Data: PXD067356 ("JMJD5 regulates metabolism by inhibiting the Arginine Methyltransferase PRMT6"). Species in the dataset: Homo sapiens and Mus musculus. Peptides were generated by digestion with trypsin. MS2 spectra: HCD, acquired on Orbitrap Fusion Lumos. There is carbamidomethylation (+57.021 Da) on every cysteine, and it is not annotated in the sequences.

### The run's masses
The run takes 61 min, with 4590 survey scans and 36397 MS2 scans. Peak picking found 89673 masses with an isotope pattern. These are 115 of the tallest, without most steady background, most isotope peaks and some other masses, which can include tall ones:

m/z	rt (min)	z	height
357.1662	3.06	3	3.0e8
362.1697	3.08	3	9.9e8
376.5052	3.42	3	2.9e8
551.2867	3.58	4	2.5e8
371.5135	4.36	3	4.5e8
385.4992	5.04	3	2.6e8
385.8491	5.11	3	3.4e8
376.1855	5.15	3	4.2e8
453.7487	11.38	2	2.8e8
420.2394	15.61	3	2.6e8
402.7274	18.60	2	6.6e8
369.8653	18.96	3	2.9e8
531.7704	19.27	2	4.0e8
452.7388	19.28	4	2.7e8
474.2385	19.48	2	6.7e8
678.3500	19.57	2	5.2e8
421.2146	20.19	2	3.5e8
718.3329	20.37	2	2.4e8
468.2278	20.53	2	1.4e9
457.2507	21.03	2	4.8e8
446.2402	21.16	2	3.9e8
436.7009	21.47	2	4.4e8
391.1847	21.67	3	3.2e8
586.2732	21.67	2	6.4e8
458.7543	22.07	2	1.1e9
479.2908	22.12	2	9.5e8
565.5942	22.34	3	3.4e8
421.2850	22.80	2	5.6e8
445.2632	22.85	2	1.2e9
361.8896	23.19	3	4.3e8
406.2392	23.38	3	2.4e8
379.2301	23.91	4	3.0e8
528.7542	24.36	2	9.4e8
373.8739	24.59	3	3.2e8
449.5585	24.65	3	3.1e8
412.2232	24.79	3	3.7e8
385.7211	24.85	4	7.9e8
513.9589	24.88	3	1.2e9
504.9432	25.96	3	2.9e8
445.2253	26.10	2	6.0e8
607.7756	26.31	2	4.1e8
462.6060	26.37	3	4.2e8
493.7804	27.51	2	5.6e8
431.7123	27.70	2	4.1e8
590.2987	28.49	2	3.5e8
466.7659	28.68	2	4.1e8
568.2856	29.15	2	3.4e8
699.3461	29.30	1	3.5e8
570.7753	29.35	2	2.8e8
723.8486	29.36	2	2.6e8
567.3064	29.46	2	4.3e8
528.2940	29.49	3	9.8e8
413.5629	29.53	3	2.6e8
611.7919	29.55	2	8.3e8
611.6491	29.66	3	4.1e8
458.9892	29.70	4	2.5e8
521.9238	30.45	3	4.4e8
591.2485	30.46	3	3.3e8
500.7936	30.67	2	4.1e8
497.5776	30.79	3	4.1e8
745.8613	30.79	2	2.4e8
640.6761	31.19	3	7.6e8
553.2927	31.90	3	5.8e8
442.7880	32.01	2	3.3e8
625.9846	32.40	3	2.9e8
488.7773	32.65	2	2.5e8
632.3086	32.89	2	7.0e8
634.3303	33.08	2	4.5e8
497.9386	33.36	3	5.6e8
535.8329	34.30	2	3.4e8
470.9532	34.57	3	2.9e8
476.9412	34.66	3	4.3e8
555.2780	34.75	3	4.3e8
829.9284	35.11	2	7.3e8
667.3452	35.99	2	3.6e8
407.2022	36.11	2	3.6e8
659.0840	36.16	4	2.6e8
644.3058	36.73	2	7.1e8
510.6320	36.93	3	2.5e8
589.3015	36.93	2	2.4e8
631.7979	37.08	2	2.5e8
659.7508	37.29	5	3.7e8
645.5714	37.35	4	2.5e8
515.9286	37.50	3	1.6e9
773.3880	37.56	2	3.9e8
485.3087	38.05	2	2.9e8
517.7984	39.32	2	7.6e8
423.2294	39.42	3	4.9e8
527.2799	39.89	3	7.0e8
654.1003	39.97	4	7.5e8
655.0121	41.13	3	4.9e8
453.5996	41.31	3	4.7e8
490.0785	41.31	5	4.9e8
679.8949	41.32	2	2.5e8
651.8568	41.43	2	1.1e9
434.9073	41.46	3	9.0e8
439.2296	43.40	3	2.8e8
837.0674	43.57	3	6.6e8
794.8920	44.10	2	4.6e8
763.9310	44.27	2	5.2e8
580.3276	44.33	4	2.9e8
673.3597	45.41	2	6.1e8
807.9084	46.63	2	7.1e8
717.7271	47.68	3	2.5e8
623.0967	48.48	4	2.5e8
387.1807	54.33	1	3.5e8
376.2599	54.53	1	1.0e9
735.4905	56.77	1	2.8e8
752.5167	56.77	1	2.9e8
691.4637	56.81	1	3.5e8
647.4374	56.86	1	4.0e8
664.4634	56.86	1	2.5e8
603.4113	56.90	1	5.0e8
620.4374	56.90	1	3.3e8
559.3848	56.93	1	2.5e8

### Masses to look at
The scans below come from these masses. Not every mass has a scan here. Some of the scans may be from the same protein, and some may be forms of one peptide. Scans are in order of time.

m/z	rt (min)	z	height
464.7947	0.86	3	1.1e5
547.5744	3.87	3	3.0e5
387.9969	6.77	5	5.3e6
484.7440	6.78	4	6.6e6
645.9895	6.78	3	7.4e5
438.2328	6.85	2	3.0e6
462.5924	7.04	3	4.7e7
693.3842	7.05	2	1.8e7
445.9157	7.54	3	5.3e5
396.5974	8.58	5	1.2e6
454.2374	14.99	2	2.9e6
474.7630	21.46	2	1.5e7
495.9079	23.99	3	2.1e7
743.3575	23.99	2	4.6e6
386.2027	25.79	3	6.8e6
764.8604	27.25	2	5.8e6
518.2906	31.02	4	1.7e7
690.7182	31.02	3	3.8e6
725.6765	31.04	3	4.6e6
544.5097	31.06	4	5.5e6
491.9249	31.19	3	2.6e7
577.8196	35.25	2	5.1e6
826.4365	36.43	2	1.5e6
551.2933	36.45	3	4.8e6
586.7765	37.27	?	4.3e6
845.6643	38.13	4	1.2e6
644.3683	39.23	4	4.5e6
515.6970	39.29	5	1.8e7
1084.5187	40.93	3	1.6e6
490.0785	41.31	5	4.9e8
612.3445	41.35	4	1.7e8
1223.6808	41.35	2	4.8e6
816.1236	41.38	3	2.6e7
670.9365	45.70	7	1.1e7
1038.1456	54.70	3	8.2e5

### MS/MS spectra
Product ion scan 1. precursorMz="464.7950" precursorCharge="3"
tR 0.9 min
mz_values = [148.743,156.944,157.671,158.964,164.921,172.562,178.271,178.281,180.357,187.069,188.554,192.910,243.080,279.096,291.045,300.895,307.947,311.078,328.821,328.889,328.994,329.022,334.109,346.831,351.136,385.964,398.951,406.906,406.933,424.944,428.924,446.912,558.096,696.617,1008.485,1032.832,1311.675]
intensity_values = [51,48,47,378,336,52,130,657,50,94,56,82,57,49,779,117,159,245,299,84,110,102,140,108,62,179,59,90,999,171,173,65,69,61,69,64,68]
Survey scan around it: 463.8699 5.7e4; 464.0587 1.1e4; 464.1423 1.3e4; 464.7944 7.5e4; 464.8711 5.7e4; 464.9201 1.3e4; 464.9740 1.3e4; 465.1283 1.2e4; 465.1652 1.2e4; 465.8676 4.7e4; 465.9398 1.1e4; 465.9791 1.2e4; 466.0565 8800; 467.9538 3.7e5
Potential peptides: no reliable match

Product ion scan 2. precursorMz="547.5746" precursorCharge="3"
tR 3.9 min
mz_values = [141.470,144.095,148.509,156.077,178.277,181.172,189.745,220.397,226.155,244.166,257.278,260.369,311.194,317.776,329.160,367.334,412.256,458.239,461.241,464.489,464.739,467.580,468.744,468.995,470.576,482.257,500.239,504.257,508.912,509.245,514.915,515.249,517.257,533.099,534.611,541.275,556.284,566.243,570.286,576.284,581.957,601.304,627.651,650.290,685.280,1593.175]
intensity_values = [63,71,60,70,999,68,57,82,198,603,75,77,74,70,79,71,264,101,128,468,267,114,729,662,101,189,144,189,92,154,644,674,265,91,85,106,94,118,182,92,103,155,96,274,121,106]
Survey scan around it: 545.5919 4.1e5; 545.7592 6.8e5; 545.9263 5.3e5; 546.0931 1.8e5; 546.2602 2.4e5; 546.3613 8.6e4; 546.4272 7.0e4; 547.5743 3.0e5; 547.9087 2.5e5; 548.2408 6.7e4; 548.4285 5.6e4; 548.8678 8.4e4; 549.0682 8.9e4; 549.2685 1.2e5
Potential peptides: no confident match

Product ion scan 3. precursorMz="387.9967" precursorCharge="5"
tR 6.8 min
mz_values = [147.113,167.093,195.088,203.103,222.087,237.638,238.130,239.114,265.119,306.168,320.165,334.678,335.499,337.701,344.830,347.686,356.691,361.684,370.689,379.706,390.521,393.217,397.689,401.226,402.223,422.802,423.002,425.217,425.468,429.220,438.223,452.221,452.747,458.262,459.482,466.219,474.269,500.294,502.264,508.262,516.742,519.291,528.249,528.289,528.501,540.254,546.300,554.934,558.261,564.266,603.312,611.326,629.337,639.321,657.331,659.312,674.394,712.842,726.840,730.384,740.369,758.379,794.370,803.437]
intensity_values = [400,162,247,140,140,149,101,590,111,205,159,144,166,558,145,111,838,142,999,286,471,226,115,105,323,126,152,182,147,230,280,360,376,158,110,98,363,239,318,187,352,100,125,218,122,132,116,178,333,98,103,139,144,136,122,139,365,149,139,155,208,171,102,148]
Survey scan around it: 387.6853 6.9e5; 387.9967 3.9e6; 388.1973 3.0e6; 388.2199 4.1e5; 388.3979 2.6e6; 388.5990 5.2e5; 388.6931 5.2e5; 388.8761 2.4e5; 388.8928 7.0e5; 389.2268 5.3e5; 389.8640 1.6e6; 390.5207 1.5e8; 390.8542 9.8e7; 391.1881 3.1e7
Potential peptides:
1. THHRAHYETEGSRGAVK - very high
Fragment ions: y1 147.113, y7 674.394, y7^2+ 337.701, y8 803.437, y8^2+ 402.223, y9^2+ 452.747, b2 239.114, b5 603.312, b6 740.369, b6^2+ 370.689, b7^2+ 452.221, b8^2+ 516.742, b8^3+ 344.830, b15^3+ 564.266, y8-H2O^2+ 393.217, y10-H2O^2+ 508.262, b6-H2O^2+ 361.684, b9-H2O^2+ 558.261, int. HHRA 502.264

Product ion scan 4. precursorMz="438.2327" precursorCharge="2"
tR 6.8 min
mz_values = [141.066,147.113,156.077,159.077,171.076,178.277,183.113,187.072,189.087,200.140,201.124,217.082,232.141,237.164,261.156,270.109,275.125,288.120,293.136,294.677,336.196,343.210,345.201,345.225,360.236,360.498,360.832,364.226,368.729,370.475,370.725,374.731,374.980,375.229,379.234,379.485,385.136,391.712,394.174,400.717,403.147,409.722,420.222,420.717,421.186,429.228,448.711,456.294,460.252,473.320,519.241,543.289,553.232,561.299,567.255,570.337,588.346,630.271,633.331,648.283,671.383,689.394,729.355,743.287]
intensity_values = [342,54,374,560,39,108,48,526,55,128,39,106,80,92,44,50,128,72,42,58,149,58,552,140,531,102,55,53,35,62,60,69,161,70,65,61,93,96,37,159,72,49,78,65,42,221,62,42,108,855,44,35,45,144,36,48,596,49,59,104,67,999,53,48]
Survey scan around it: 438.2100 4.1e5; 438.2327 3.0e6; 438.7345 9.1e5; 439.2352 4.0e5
Potential peptides:
1. GETDIGRK - very high
Fragment ions: y1 147.113, y3 360.236, y4 473.320, y4^2+ 237.164, y5 588.346, y5^2+ 294.677, y6 689.394, y6^2+ 345.201, y7^2+ 409.722, b2 187.072, b3 288.120, b4 403.147, b7 729.355, y3-NH3 343.210, y4-NH3 456.294, y5-H2O 570.337, y6-H2O 671.383, y6-H2O^2+ 336.196, y7-H2O^2+ 400.717, b3-H2O 270.109, b4-H2O 385.136, a2 159.077, precursor-H2O^2+ 429.228, int. TD-CO 189.087, int. TD 217.082

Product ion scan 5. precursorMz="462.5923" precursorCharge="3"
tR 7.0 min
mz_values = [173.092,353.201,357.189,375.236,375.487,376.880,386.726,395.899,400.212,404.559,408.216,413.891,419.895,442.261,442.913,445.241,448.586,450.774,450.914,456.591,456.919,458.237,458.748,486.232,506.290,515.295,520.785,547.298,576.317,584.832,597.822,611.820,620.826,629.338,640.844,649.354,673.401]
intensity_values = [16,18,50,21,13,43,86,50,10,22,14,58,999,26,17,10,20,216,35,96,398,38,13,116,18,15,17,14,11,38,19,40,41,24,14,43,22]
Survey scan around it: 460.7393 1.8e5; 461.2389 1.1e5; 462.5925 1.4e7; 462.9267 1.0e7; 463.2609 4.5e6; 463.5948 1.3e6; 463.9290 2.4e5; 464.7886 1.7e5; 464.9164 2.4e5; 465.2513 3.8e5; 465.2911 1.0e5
Potential peptides:
1. AEREARLARGEK - high
Fragment ions: y6 673.401, y8^2+ 450.774, y9^2+ 515.295, y10^3+ 395.899, b3 357.189, b4 486.232, y8-NH3^2+ 442.261, y9-H2O^2+ 506.290, y10-NH3^2+ 584.832, y11-NH3^2+ 649.354, b10-NH3^2+ 547.298, b11-NH3^2+ 611.820, a2 173.092, a4 458.237, precursor-H2O^3+ 456.591, precursor-NH3^3+ 456.919

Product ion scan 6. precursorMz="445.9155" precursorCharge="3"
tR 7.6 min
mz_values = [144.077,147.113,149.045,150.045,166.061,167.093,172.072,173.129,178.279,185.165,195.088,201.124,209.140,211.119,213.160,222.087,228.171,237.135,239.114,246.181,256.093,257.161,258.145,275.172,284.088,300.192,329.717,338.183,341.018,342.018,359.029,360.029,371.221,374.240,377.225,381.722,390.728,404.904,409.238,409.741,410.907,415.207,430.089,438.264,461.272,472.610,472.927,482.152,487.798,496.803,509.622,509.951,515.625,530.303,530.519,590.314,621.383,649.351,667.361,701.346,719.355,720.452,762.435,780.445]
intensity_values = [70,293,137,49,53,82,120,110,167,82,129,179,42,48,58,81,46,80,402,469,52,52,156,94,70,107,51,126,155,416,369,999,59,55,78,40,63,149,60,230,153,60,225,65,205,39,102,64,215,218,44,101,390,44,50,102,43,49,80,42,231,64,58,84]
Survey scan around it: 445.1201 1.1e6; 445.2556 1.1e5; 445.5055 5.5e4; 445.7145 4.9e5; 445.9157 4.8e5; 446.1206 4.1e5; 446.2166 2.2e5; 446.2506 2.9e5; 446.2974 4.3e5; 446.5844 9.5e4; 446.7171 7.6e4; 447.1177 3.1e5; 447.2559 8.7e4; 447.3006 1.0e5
Potential peptides:
1. SLKGGMISTSNLK - moderate
Fragment ions: y1 147.113, y3 374.240, y4 461.272, y6 649.351, y7 762.435, y7^2+ 381.722, b2 201.124, a2 173.129

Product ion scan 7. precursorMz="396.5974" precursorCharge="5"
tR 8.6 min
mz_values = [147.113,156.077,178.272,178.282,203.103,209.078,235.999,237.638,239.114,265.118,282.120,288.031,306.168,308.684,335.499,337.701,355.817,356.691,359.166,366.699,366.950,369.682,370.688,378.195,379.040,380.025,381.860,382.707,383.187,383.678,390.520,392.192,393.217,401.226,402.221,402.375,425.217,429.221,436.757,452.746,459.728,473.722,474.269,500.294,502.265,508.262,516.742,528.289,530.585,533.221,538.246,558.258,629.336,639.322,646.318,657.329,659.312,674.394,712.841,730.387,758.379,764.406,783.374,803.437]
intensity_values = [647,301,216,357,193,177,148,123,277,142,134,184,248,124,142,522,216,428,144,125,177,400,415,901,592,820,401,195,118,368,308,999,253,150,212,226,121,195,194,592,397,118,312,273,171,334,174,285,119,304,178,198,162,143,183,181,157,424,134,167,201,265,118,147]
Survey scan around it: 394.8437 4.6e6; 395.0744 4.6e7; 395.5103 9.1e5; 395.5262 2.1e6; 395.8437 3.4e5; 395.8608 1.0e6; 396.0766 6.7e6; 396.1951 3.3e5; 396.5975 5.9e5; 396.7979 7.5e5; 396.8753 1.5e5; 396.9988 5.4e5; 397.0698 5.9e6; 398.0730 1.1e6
Against scan 3, the neutral mass is about 43.00 Da heavier. The peaks in common include that scan's y1, y7, y7^2+, y8, y8^2+ and y9^2+. Moved by the same mass, divided by the ion's charge: that scan's b2 to 282.120, b5 to 646.318, b6 to 783.374, b6^2+ to 392.192, b7^2+ to 473.722.
Potential peptides:
1. (carb)-THHRAHYETEGSRGAVK - moderate
Fragment ions: y1 147.113, y7 674.394, y7^2+ 337.701, y8 803.437, y8^2+ 402.221, y9^2+ 452.746, b2 282.120, b5 646.318, b6 783.374, b6^2+ 392.192, b7^2+ 473.722, b8^2+ 538.246, b8^3+ 359.166, y8-H2O^2+ 393.217, y10-H2O^2+ 508.262, b4-NH3 558.258, b6-H2O^2+ 383.187, b6-NH3^2+ 383.678, int. HHRA 502.265

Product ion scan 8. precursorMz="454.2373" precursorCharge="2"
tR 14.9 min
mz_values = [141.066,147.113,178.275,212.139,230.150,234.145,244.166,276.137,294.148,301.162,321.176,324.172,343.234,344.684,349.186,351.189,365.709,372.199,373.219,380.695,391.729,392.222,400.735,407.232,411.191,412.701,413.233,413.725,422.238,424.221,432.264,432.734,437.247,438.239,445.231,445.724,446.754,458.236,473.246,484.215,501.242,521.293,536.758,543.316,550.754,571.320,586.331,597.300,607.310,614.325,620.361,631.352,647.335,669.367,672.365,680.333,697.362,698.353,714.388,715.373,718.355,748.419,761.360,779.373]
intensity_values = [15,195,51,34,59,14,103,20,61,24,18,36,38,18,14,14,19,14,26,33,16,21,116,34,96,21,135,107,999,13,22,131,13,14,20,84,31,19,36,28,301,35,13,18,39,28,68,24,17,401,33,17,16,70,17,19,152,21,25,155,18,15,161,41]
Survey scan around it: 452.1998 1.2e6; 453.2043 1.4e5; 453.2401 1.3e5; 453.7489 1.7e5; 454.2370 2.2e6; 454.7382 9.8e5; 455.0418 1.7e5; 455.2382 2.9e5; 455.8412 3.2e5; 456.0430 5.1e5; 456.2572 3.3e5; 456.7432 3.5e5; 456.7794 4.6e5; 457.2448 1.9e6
Potential peptides:
1. (carb)-TRAELM(ox)K - high
Fragment ions: y1 147.113, y2 294.148, y3 407.232, y5 607.310, b2 301.162, b3 372.199, b4 501.242, b5 614.325, b6 761.360, y2-CH4SO 230.150, y2-H2O 276.137, y3-CH4SO 343.234, y5-CH4SO 543.316, b4-NH3 484.215, b5-NH3 597.300, b6-CH4SO 697.362, a4 473.246, a5 586.331, precursor-CH4SO^2+ 422.238, precursor-H2O^2+ 445.231, precursor-NH3^2+ 445.724

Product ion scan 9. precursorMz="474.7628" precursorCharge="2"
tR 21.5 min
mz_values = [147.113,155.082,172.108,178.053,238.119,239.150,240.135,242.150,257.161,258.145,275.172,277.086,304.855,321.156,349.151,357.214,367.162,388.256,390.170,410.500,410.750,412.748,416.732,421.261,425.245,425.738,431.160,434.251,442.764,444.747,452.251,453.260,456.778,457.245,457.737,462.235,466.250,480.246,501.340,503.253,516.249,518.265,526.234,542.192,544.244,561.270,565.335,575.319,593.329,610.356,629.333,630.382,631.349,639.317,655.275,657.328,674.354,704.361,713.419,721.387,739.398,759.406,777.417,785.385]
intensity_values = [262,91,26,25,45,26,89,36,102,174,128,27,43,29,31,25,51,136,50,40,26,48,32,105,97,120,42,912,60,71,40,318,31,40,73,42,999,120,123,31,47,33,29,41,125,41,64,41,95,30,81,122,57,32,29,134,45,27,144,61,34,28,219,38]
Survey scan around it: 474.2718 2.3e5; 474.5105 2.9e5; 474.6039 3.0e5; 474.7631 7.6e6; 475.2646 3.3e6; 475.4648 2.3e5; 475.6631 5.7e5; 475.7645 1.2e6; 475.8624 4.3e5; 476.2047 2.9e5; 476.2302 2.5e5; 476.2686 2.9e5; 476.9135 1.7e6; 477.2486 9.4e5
Potential peptides:
1. (carb)-KM(ox)ELLQK - high
Fragment ions: y1 147.113, y2 275.172, y3 388.256, y4 501.340, y5 630.382, y6 777.417, b1 172.108, b4 561.270, b5 674.354, y2-H2O 257.161, y2-NH3 258.145, y6-CH4SO 713.419, y6-H2O 759.406, b3-NH3 431.160, b4-NH3 544.244, b5-CH4SO 610.356, b5-NH3 657.328, b6-NH3 785.385, precursor-CH4SO^2+ 442.764, precursor-NH3^2+ 466.250, int. LQ 242.150, int. M(ox)E 277.086, int. M(ox)EL 390.170, int. M(ox)ELL 503.253

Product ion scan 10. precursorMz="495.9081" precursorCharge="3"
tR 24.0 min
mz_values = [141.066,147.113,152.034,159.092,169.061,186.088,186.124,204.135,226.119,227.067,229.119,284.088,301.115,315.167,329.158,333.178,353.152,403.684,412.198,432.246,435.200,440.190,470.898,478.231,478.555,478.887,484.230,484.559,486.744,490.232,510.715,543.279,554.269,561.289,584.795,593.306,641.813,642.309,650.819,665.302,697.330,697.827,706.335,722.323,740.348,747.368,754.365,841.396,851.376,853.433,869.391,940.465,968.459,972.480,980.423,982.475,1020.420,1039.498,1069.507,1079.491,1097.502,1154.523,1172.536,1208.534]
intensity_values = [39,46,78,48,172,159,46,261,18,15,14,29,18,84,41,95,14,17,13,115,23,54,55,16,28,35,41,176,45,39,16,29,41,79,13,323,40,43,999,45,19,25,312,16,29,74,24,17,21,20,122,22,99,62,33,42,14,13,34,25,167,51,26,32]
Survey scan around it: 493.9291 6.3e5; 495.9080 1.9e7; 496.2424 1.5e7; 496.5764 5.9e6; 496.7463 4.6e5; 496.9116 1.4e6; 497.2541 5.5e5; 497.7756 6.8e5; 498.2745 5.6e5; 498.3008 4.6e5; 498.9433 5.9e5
Potential peptides:
1. GQDGRPQWEVEGK - very high
Fragment ions: y1 147.113, y2 204.135, y3 333.178, y4 432.246, y5 561.289, y6 747.368, y8 972.480, y8^2+ 486.744, y10^2+ 593.306, y11^2+ 650.819, b2 186.088, b3 301.115, y2-H2O 186.124, y3-H2O 315.167, y5-H2O 543.279, y8-NH3^2+ 478.231, y10-NH3^2+ 584.795, y11-H2O^2+ 641.813, y11-NH3^2+ 642.309, y12-NH3^2+ 706.335, b2-NH3 169.061, b3-NH3 284.088, b7-NH3 722.323, precursor-NH3^3+ 490.232, int. PQ 226.119, int. EV 229.119, int. DGR 329.158, int. PQW 412.198, imm(W) 159.092

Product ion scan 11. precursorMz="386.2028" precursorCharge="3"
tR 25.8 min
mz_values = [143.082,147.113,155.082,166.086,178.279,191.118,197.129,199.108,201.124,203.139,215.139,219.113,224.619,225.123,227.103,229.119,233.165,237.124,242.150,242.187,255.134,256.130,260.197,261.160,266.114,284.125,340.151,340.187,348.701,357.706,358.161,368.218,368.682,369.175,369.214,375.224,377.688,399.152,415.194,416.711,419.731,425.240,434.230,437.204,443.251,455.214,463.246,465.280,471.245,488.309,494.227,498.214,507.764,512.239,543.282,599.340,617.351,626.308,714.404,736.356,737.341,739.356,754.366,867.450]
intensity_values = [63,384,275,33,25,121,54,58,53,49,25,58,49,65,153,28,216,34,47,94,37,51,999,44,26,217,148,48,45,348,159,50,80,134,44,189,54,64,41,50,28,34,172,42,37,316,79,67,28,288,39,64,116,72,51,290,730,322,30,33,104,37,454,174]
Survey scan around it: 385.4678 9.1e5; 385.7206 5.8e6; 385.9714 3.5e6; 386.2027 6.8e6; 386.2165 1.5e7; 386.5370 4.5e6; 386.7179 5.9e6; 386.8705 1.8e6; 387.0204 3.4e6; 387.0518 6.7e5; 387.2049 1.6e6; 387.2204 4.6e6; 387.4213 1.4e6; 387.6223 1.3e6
Potential peptides:
1. AAFLQYCRK - very high
Fragment ions: y1 147.113, y3 463.246, y4 626.308, y5 754.366, y5^2+ 377.688, y6 867.450, y6^2+ 434.230, y7^2+ 507.764, y8^2+ 543.282, b2 143.082, y5-NH3 737.341, y5-NH3^2+ 369.175

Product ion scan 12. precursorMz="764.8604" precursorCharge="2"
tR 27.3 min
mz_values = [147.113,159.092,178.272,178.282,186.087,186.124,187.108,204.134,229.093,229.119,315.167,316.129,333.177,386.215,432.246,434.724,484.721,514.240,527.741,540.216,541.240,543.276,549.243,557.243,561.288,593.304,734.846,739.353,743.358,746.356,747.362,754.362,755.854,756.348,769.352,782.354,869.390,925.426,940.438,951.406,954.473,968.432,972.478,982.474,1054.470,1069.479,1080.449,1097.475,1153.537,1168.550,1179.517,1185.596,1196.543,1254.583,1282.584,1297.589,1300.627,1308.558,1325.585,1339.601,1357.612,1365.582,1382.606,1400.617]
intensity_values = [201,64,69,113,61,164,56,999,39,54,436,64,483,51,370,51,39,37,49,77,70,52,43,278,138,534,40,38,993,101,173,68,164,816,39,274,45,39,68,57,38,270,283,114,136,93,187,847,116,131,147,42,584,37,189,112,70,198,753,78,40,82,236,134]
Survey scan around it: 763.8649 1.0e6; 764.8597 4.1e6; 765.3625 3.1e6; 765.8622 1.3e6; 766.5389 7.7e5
Compared with scan 10, the neutral mass is about 43.00 Da heavier. Recurring here: scan 10's y1, y2, y3, y4, y5, y6, y8 and y10^2+. Shifted by that mass: scan 10's b2 to 229.093.
Potential peptides:
1. (carb)-GQDGRPQWEVEGK - high
Fragment ions: y1 147.113, y2 204.134, y3 333.177, y4 432.246, y5 561.288, y6 747.362, y8 972.478, y10 1185.596, y10^2+ 593.304, y11 1300.627, b2 229.093, b5 557.243, b7 782.354, b8 968.432, b8^2+ 484.721, b9 1097.475, b9^2+ 549.243, b10 1196.543, b11 1325.585, b12 1382.606, y2-H2O 186.124, y2-NH3 187.108, y3-H2O 315.167, y5-H2O 543.276, y8-H2O 954.473, b5-NH3 540.216, b8-NH3 951.406, b9-NH3 1080.449, b10-NH3 1179.517, b11-NH3 1308.558, b12-NH3 1365.582, a3 316.129, a7 754.362, a8 940.438, a9 1069.479, a10 1168.550, a11 1297.589, precursor-H2O^2+ 755.854, precursor-NH3^2+ 756.348, int. EV 229.119, int. PQWE 541.240, int. PQWEVE 769.352, imm(W) 159.092

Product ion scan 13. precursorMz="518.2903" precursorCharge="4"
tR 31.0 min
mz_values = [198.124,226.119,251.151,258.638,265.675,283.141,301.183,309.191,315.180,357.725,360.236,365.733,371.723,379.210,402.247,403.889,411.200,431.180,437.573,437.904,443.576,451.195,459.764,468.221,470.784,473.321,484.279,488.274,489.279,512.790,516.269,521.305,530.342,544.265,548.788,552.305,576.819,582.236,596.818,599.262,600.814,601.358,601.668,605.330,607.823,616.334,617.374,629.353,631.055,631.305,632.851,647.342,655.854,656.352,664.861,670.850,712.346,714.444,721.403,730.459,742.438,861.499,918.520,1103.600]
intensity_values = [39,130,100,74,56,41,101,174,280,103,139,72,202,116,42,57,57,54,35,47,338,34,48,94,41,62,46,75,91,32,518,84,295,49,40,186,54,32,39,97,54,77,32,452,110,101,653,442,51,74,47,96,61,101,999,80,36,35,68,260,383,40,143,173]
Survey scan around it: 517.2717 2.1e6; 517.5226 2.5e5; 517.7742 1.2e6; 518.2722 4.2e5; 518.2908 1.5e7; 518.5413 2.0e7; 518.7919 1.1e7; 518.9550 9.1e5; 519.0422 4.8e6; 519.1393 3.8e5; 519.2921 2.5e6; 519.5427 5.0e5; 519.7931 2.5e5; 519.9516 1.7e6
Potential peptides:
1. IHQHILPQGQGMLSGIGRK - very high
Fragment ions: y3 360.236, y4 473.321, y5 530.342, y5^2+ 265.675, y6 617.374, y6^2+ 309.191, y7 730.459, y7^2+ 365.733, y8 861.499, y9 918.520, y9^2+ 459.764, y11 1103.600, y11^2+ 552.305, y12^2+ 616.334, y13^2+ 664.861, y13^3+ 443.576, y14^2+ 721.403, b2 251.151, b3 379.210, b4 516.269, b4^2+ 258.638, b5 629.353, b5^2+ 315.180, b6 742.438, b6^2+ 371.723, b8^2+ 484.279, b9^2+ 512.790, b10^2+ 576.819, b11^2+ 605.330, b11^3+ 403.889, b12^2+ 670.850, y12-NH3^2+ 607.823, y13-H2O^2+ 655.854, y13-NH3^2+ 656.352, b11-NH3^2+ 596.818, a4 488.274, a5 601.358, a6 714.444, int. PQ-CO 198.124, int. PQ 226.119, int. PQG 283.141, int. PQGQ 411.200, int. PQGQG 468.221, int. PQGQGM 599.262

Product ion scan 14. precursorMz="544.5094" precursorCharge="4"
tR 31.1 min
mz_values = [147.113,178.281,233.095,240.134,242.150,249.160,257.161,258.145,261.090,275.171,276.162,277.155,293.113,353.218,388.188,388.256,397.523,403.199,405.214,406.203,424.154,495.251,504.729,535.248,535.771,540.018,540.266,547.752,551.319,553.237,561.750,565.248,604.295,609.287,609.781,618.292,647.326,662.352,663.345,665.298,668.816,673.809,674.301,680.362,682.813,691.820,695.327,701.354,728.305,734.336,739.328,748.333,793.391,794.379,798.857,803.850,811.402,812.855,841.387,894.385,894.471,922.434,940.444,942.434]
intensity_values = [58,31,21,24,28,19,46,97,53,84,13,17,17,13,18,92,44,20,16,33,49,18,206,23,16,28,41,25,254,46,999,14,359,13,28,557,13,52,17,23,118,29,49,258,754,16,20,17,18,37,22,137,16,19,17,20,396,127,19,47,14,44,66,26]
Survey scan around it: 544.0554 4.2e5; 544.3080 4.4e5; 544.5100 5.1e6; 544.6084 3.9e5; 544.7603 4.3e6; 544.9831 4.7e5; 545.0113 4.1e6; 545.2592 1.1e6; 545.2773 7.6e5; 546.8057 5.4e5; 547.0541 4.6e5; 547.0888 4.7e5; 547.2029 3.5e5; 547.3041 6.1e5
Potential peptides:
1. SSNRERYDNLEMEYLQK - very high
Fragment ions: y1 147.113, y2 275.171, y3 388.256, y4 551.319, y4^2+ 276.162, y5 680.362, y6 811.402, y6^2+ 406.203, y7 940.444, b8^2+ 504.729, b9^2+ 561.750, b10^2+ 618.292, b11^2+ 682.813, b12^2+ 748.333, b13^2+ 812.855, b14^2+ 894.385, y2-H2O 257.161, y2-NH3 258.145, y5-H2O 662.352, y6-H2O 793.391, y6-NH3 794.379, y7-H2O 922.434, b9-NH3^2+ 553.237, b10-H2O^2+ 609.287, b10-NH3^2+ 609.781, b11-H2O^2+ 673.809, b11-NH3^2+ 674.301, b12-H2O^2+ 739.328, b13-H2O^2+ 803.850, int. EM-CO 233.095, int. LQ 242.150, int. YL-CO 249.160, int. EM 261.090, int. YL 277.155, int. EY 293.113, int. YLQ 405.214, int. MEY 424.154

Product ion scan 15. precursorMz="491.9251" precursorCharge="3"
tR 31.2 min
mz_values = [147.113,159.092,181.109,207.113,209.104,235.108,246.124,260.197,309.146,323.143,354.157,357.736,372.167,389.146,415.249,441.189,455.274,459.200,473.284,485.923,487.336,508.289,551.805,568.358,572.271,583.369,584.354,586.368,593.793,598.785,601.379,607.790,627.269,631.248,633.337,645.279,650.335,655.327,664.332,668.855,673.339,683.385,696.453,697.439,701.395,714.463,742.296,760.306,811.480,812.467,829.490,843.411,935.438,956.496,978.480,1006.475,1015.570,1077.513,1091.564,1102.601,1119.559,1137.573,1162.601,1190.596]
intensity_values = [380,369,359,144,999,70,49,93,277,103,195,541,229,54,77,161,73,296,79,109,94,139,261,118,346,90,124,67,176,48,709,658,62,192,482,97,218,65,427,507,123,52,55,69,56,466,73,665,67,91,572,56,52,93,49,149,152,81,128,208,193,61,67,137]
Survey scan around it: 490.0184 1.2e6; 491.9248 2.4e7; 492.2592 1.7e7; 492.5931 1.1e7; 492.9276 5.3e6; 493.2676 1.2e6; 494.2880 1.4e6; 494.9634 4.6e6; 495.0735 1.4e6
Potential peptides:
1. HAYSWDINRALK - very high
Fragment ions: y1 147.113, y2 260.197, y4 487.336, y5 601.379, y6 714.463, y6^2+ 357.736, y7 829.490, y7^2+ 415.249, y8 1015.570, y8^2+ 508.289, y9 1102.601, y9^2+ 551.805, y10^2+ 633.337, y11^2+ 668.855, b2 209.104, b3 372.167, b4 459.200, b5 645.279, b5^2+ 323.143, b6 760.306, b9^2+ 572.271, b10^2+ 607.790, b11^2+ 664.332, y5-NH3 584.354, y6-NH3 697.439, y7-H2O 811.480, y7-NH3 812.467, b3-H2O 354.157, b4-H2O 441.189, b5-H2O 627.269, b6-H2O 742.296, b10-H2O^2+ 598.785, b11-H2O^2+ 655.327, a2 181.109, precursor-H2O^3+ 485.923, int. AY-CO 207.113, int. AY 235.108, int. SWD 389.146, int. INRA 455.274, imm(W) 159.092

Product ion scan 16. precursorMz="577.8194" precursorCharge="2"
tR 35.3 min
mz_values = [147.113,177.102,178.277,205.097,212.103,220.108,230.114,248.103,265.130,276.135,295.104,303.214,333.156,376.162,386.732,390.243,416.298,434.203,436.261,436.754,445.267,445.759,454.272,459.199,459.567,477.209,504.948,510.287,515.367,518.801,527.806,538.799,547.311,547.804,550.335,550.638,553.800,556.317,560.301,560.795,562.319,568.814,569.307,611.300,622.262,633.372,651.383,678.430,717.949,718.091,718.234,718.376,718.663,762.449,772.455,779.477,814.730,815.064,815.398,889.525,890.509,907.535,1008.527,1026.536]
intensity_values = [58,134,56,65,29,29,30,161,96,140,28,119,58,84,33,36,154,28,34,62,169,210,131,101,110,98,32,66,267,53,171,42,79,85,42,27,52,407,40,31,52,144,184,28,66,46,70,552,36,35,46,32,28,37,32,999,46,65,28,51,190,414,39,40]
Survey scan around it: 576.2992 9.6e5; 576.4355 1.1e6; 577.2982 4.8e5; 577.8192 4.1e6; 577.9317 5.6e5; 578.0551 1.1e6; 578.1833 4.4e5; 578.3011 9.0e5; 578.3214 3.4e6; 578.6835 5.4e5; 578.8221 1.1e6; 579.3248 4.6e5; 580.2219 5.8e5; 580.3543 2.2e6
Potential peptides:
1. (carb)-GFQTYVLRK - high
Fragment ions: y1 147.113, y2 303.214, y3 416.298, y4 515.367, y5 678.430, y6 779.477, y6^2+ 390.243, y7 907.535, y7^2+ 454.272, y8^2+ 527.806, b2 248.103, b3 376.162, b4 477.209, b8 1008.527, y6-NH3 762.449, y7-H2O 889.525, y7-NH3 890.509, y7-H2O^2+ 445.267, y7-NH3^2+ 445.759, y8-H2O^2+ 518.801, b4-H2O 459.199, b5-H2O 622.262, a2 220.108, precursor-H2O^2+ 568.814, precursor-NH3^2+ 569.307, int. QT-H2O 212.103, int. QT 230.114, int. FQ 276.135

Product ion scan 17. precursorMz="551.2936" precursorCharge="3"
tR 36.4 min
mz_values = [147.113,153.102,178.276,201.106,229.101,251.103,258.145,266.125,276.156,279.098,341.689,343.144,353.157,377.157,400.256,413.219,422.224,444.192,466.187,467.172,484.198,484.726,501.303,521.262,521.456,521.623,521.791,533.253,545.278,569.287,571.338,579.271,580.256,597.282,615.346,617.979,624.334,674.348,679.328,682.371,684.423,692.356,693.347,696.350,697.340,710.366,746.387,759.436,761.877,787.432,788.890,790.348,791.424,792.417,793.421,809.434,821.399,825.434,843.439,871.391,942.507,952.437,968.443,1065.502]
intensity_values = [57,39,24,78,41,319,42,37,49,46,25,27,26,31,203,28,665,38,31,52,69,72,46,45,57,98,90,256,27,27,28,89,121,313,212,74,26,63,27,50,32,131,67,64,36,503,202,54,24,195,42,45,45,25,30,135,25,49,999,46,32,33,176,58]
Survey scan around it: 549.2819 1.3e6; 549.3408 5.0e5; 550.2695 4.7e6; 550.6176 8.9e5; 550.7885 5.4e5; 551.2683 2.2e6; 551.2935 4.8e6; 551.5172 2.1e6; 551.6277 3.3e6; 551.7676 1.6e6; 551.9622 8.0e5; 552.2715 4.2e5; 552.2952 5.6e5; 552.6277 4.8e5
Potential peptides:
1. QHSMILVPMNTPGVK - very high
Fragment ions: y1 147.113, y4 400.256, y5 501.303, y6 615.346, y7 746.387, y8 843.439, y8^2+ 422.224, y9 942.507, b2 266.125, b3 353.157, b4 484.198, b5 597.282, b6 710.366, b7 809.434, y8-H2O 825.434, y8-H2O^2+ 413.219, b4-H2O 466.187, b4-NH3 467.172, b5-H2O 579.271, b5-NH3 580.256, b6-H2O 692.356, b7-H2O 791.424, a5 569.287, a6 682.371, int. PM-CO 201.106, int. PM 229.101, int. PMN 343.144, int. PMNT 444.192

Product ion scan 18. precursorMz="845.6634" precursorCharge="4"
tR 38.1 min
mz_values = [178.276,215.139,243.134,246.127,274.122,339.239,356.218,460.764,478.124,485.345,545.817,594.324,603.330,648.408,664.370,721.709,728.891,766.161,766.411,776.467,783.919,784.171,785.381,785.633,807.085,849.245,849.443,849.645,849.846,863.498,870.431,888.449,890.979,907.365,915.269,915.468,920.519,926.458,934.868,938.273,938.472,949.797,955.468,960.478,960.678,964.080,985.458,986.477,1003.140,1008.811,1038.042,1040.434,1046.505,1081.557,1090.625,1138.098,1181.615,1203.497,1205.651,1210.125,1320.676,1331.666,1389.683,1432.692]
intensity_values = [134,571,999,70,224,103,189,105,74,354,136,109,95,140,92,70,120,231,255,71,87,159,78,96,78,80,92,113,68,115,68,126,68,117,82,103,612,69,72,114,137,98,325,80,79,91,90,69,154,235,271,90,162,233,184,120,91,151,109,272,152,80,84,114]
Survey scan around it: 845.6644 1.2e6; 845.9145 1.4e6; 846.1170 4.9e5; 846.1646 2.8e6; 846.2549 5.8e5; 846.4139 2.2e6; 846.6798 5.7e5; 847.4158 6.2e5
Potential peptides:
1. LELCSDDQGSLSPARETSIDDGLGSQYPLKK - very high
Fragment ions: y4 485.345, y5 648.408, y6 776.467, y7 863.498, y8 920.519, y8^2+ 460.764, y10 1090.625, y10^2+ 545.817, y11 1205.651, y11^2+ 603.330, y12 1320.676, y19^2+ 1038.042, y20^2+ 1081.557, y21^2+ 1138.098, y22^2+ 1181.615, y23^2+ 1210.125, y23^3+ 807.085, y25^2+ 1331.666, y26^3+ 926.458, y27^2+ 1432.692, y27^3+ 955.468, y28^3+ 1008.811, y29^3+ 1046.505, b2 243.134, b3 356.218, y11-H2O^2+ 594.324, a2 215.139, int. LC-CO 246.127, int. LC 274.122, int. PLK 339.239, int. CSDD 478.124

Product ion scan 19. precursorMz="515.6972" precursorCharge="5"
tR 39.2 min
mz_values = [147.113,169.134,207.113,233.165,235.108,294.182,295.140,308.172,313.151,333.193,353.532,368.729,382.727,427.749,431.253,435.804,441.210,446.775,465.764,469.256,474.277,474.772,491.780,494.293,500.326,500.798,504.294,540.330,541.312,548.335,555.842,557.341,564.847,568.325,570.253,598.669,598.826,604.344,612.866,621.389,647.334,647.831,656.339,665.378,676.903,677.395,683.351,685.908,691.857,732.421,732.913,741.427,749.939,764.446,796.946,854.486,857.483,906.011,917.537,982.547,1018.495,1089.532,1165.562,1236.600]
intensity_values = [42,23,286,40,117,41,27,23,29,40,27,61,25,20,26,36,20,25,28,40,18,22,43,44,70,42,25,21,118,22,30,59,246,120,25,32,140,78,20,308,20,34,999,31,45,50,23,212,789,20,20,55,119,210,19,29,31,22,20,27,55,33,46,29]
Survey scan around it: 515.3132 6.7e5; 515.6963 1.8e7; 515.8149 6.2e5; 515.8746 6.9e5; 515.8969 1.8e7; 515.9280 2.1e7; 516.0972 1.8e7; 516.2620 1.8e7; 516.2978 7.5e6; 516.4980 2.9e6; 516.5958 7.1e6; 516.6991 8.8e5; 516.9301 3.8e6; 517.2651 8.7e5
Potential peptides:
1. FIAHVPVPSQQEIEEALVRRKK - very high
Fragment ions: y1 147.113, y7^2+ 435.804, y8^2+ 500.326, y9^2+ 564.847, y10^2+ 621.389, y11^2+ 685.908, y12^2+ 749.939, y14^2+ 857.483, y15^2+ 906.011, y15^3+ 604.344, b4 469.256, b5 568.325, b6 665.378, b6^2+ 333.193, b7 764.446, b7^2+ 382.727, b8^2+ 431.253, b9^2+ 474.772, y9-H2O^2+ 555.842, y11-H2O^2+ 676.903, y11-NH3^2+ 677.395, y12-NH3^2+ 741.427, b9-H2O^2+ 465.764, a2 233.165, a5 540.330, int. PVP 294.182, int. PSQ-H2O 295.140, int. AHV 308.172, int. PSQ 313.151, int. PSQQ 441.210, int. PSQQE 570.253

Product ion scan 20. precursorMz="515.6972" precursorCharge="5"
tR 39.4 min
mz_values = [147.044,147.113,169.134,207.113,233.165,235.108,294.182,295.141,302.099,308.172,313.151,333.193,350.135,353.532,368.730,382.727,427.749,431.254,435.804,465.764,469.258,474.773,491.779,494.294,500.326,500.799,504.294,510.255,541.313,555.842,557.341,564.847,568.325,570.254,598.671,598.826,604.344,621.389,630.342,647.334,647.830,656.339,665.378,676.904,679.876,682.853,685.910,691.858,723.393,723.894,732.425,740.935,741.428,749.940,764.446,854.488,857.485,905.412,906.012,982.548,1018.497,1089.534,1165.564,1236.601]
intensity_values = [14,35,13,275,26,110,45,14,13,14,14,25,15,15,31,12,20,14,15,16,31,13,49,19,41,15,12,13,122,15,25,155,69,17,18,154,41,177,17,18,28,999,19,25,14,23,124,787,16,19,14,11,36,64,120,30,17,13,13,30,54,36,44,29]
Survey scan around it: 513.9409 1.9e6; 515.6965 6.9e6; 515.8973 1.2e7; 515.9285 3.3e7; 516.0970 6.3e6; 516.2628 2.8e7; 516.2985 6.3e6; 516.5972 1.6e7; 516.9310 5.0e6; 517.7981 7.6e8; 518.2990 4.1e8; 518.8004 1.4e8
Same precursor as scan 19 and at about the same time. Recurring here: scan 19's y8^2+, y9^2+, y10^2+, y11^2+, y12^2+, y14^2+, y15^2+ and y15^3+.
Potential peptides:
1. FIAHVPVPSQQEIEEALVRRKK - very high
Fragment ions: y1 147.113, y7^2+ 435.804, y8^2+ 500.326, y9^2+ 564.847, y10^2+ 621.389, y11^2+ 685.910, y12^2+ 749.940, y14^2+ 857.485, y15^2+ 906.012, y15^3+ 604.344, b4 469.258, b5 568.325, b6 665.378, b6^2+ 333.193, b7 764.446, b7^2+ 382.727, b8^2+ 431.254, b9^2+ 474.773, b13^2+ 723.894, y9-H2O^2+ 555.842, y11-H2O^2+ 676.904, y12-H2O^2+ 740.935, y12-NH3^2+ 741.428, b9-H2O^2+ 465.764, a2 233.165, int. PVP 294.182, int. PSQ-H2O 295.141, int. AHV 308.172, int. PSQ 313.151, int. PSQQE 570.254

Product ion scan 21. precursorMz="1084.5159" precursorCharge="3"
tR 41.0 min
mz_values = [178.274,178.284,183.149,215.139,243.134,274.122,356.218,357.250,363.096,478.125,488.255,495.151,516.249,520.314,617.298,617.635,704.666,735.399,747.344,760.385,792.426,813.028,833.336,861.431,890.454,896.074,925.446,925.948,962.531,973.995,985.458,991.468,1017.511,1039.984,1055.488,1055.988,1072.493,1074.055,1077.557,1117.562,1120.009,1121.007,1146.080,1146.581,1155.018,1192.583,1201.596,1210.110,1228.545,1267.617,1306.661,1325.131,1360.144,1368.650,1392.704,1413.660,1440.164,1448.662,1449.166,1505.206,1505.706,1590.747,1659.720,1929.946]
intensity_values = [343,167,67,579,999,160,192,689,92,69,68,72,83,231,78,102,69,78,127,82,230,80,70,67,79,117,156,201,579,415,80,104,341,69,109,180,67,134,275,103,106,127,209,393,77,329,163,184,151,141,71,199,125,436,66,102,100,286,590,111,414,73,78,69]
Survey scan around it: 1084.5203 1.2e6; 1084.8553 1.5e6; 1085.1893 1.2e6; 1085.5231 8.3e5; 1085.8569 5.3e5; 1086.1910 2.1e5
Relative to scan 18, the neutral mass is about 128.10 Da lighter. Shared peaks include scan 18's b2 and b3. Shifted by that mass: scan 18's y4 to 357.250 (y3 here), y5 to 520.314 (y4 here), y7 to 735.399 (y6 here), y8 to 792.426 (y7 here), y10 to 962.531 (y9 here).
Potential peptides:
1. LELCSDDQGSLSPARETSIDDGLGSQYPLK - very high
Fragment ions: y3 357.250, y4 520.314, y6 735.399, y7 792.426, y9 962.531, y10 1077.557, y11 1192.583, y13 1392.704, y18^2+ 973.995, y19^2+ 1017.511, y20^2+ 1074.055, y21^2+ 1117.562, y22^2+ 1146.080, y23^2+ 1210.110, y24^2+ 1267.617, y25^2+ 1325.131, y26^2+ 1368.650, y27^2+ 1448.662, y28^2+ 1505.206, b2 243.134, b3 356.218, b4 516.249, b7 833.336, y18-NH3 1929.946, y23-NH3^2+ 1201.596, y26-NH3^2+ 1360.144, y27-NH3^2+ 1440.164, a2 215.139, a4 488.255, int. LC 274.122, int. CSD 363.096, int. CSDD 478.125, y22^2+ 13C 1146.581, y27^2+ 13C 1449.166

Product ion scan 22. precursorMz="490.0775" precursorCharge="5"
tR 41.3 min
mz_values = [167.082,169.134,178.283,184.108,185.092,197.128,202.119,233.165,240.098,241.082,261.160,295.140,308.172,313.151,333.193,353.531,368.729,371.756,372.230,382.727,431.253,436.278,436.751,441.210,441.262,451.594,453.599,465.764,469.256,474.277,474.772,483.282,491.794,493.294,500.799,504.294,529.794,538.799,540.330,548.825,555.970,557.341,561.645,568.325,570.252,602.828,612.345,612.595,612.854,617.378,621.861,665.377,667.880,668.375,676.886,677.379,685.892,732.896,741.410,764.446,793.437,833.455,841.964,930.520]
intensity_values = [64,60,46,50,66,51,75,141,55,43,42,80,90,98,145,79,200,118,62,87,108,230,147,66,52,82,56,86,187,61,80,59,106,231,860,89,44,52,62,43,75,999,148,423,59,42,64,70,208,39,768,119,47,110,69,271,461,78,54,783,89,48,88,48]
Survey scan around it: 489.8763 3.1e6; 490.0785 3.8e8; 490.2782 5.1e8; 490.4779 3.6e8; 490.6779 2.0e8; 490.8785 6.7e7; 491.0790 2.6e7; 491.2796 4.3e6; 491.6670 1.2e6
Compared with scan 19, this peptide measures about 128.10 Da lighter. The peaks in common include that scan's b4, b5, b6, b6^2+, b7, b7^2+, b8^2+ and b9^2+. Moved by the same mass, divided by the ion's charge: scan 19's y7^2+ to 371.756 (y6^2+ here), y8^2+ to 436.278 (y7^2+ here), y9^2+ to 500.799 (y8^2+ here), y10^2+ to 557.341 (y9^2+ here), y11^2+ to 621.861 (y10^2+ here).
Potential peptides:
1. FIAHVPVPSQQEIEEALVRRK - very high
Fragment ions: y6^2+ 371.756, y7^2+ 436.278, y8^2+ 500.799, y9^2+ 557.341, y10^2+ 621.861, y11^2+ 685.892, y13^2+ 793.437, y14^2+ 841.964, y14^3+ 561.645, b2 261.160, b4 469.256, b5 568.325, b6 665.377, b6^2+ 333.193, b7 764.446, b7^2+ 382.727, b8^2+ 431.253, b9^2+ 474.772, b10^2+ 538.799, b11^2+ 602.828, y8-H2O^2+ 491.794, y9-NH3^2+ 548.825, y10-H2O^2+ 612.854, y11-H2O^2+ 676.886, y11-NH3^2+ 677.379, y12-NH3^2+ 741.410, y14-NH3^2+ 833.455, b9-H2O 930.520, b9-H2O^2+ 465.764, b10-H2O^2+ 529.794, a2 233.165, a4 441.262, a5 540.330, precursor^4+ 612.345, int. PS-H2O 167.082, int. VP-CO 169.134, int. PS 185.092, int. VP 197.128, int. PSQ-H2O 295.140, int. AHV 308.172, int. PSQ 313.151, int. PSQQ 441.210, int. PSQQE 570.252, precursor^4+ 13C 612.595

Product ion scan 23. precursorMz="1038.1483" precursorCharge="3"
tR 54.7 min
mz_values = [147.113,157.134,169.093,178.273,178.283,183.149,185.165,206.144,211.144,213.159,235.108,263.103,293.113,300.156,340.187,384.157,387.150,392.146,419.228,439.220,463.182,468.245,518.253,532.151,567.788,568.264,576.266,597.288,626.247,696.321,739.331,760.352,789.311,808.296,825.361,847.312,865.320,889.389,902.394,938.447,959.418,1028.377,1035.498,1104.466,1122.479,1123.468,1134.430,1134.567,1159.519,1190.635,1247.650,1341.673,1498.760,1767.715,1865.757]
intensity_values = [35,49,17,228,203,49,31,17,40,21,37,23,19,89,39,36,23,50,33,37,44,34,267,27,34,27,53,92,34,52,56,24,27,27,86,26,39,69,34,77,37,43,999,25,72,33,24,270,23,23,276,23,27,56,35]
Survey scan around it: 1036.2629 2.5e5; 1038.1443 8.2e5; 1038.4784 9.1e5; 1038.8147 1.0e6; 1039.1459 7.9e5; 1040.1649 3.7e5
Potential peptides:
1. AIDFEYYGYLDEDDGVIVPLEQEYEK - very high
Fragment ions: y1 147.113, y3 439.220, y4 568.264, y5 696.321, y6 825.361, y7 938.447, y8 1035.498, y8^2+ 518.253, y9 1134.567, y9^2+ 567.788, y10 1247.650, b3 300.156, b5 576.266, b6 739.331, b7 902.394, b8 959.418, b9 1122.479, b9-H2O 1104.466, a2 157.134, int. PL-CO 183.149, int. VI-CO 185.165, int. PL 211.144, int. VI 213.159, int. DF-CO 235.108, int. DF 263.103, int. EY 293.113, int. PLE 340.187, int. YYG 384.157, int. EQE 387.150, int. DFE 392.146, int. PLEQ 468.245, int. PLEQE 597.288, int. PLEQEY 760.352

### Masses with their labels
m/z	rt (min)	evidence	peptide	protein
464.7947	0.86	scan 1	not assigned	-
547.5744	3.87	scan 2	not assigned	-
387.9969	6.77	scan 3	THHRAHYETEGSRGAVK	NFATC3
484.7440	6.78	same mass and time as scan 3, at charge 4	THHRAHYETEGSRGAVK	NFATC3
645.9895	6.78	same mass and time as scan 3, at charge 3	THHRAHYETEGSRGAVK	NFATC3
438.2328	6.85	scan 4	GETDIGRK	NFATC3 (or a close relative)
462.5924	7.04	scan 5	AEREARLARGEK	ISY1
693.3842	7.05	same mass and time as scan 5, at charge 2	AEREARLARGEK	ISY1
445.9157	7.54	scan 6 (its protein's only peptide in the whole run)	SLKGGMISTSNLK (uncertain)	Efcab3, if the peptide is right (rests on one peptide)
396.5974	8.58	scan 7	(carb)-THHRAHYETEGSRGAVK (uncertain)	NFATC3, if the peptide is right
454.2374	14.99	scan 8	(carb)-TRAELM(ox)K	ISY1
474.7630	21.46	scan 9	(carb)-KM(ox)ELLQK	ISY1
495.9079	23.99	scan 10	GQDGRPQWEVEGK	NFATC3
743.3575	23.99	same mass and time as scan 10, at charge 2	GQDGRPQWEVEGK	NFATC3
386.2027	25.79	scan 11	AAFLQYCRK	NUP133
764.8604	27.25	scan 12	(carb)-GQDGRPQWEVEGK	NFATC3
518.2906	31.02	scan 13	IHQHILPQGQGMLSGIGRK	NUP133
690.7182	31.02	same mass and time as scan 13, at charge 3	IHQHILPQGQGMLSGIGRK	NUP133
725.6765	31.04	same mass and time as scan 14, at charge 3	SSNRERYDNLEMEYLQK	NUP133
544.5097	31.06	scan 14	SSNRERYDNLEMEYLQK	NUP133
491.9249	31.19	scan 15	HAYSWDINRALK	NUP133
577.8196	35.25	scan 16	(carb)-GFQTYVLRK	ACAD11
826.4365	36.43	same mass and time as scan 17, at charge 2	QHSMILVPMNTPGVK	ACAD11
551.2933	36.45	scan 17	QHSMILVPMNTPGVK	ACAD11
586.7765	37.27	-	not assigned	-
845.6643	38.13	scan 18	LELCSDDQGSLSPARETSIDDGLGSQYPLKK	NFATC3
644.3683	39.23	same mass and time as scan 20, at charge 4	FIAHVPVPSQQEIEEALVRRKK	ISY1
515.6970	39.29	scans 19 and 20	FIAHVPVPSQQEIEEALVRRKK	ISY1
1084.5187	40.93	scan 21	LELCSDDQGSLSPARETSIDDGLGSQYPLK	NFATC3
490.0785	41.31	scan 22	FIAHVPVPSQQEIEEALVRRK	ISY1
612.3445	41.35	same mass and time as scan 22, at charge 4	FIAHVPVPSQQEIEEALVRRK	ISY1
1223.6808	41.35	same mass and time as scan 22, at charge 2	FIAHVPVPSQQEIEEALVRRK	ISY1
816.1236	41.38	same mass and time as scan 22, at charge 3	FIAHVPVPSQQEIEEALVRRK	ISY1
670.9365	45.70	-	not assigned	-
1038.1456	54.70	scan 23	AIDFEYYGYLDEDDGVIVPLEQEYEK	ISY1

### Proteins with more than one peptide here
- Scans 3, 4, 10, 12, 18 and 21: 5 peptides of Nuclear factor of activated T-cells, cytoplasmic 3 (NFATC3, Q12968). These scans cover residues 355-385, 441-457, 553-560 and 637-649 of its 1075 residues. 1 of the peptides could also come from a close relative. Scan 7 may belong here too.
- Scans 5, 8, 9, 19, 20, 22 and 23: 6 peptides of Pre-mRNA-splicing factor ISY1 homolog (ISY1, Q9ULR0). These scans cover residues 147-179, 191-202 and 239-266 of its 285 residues.
- Scans 11, 13, 14 and 15: 4 peptides of Nuclear pore complex protein Nup133 (NUP133, Q8WUM0). These scans cover residues 240-258, 306-317, 524-532 and 826-842 of its 1156 residues.
- Scans 16 and 17: 2 peptides of Acyl-CoA dehydrogenase family member 11 (ACAD11, Q709F0). These scans cover residues 63-71 and 566-580 of its 780 residues.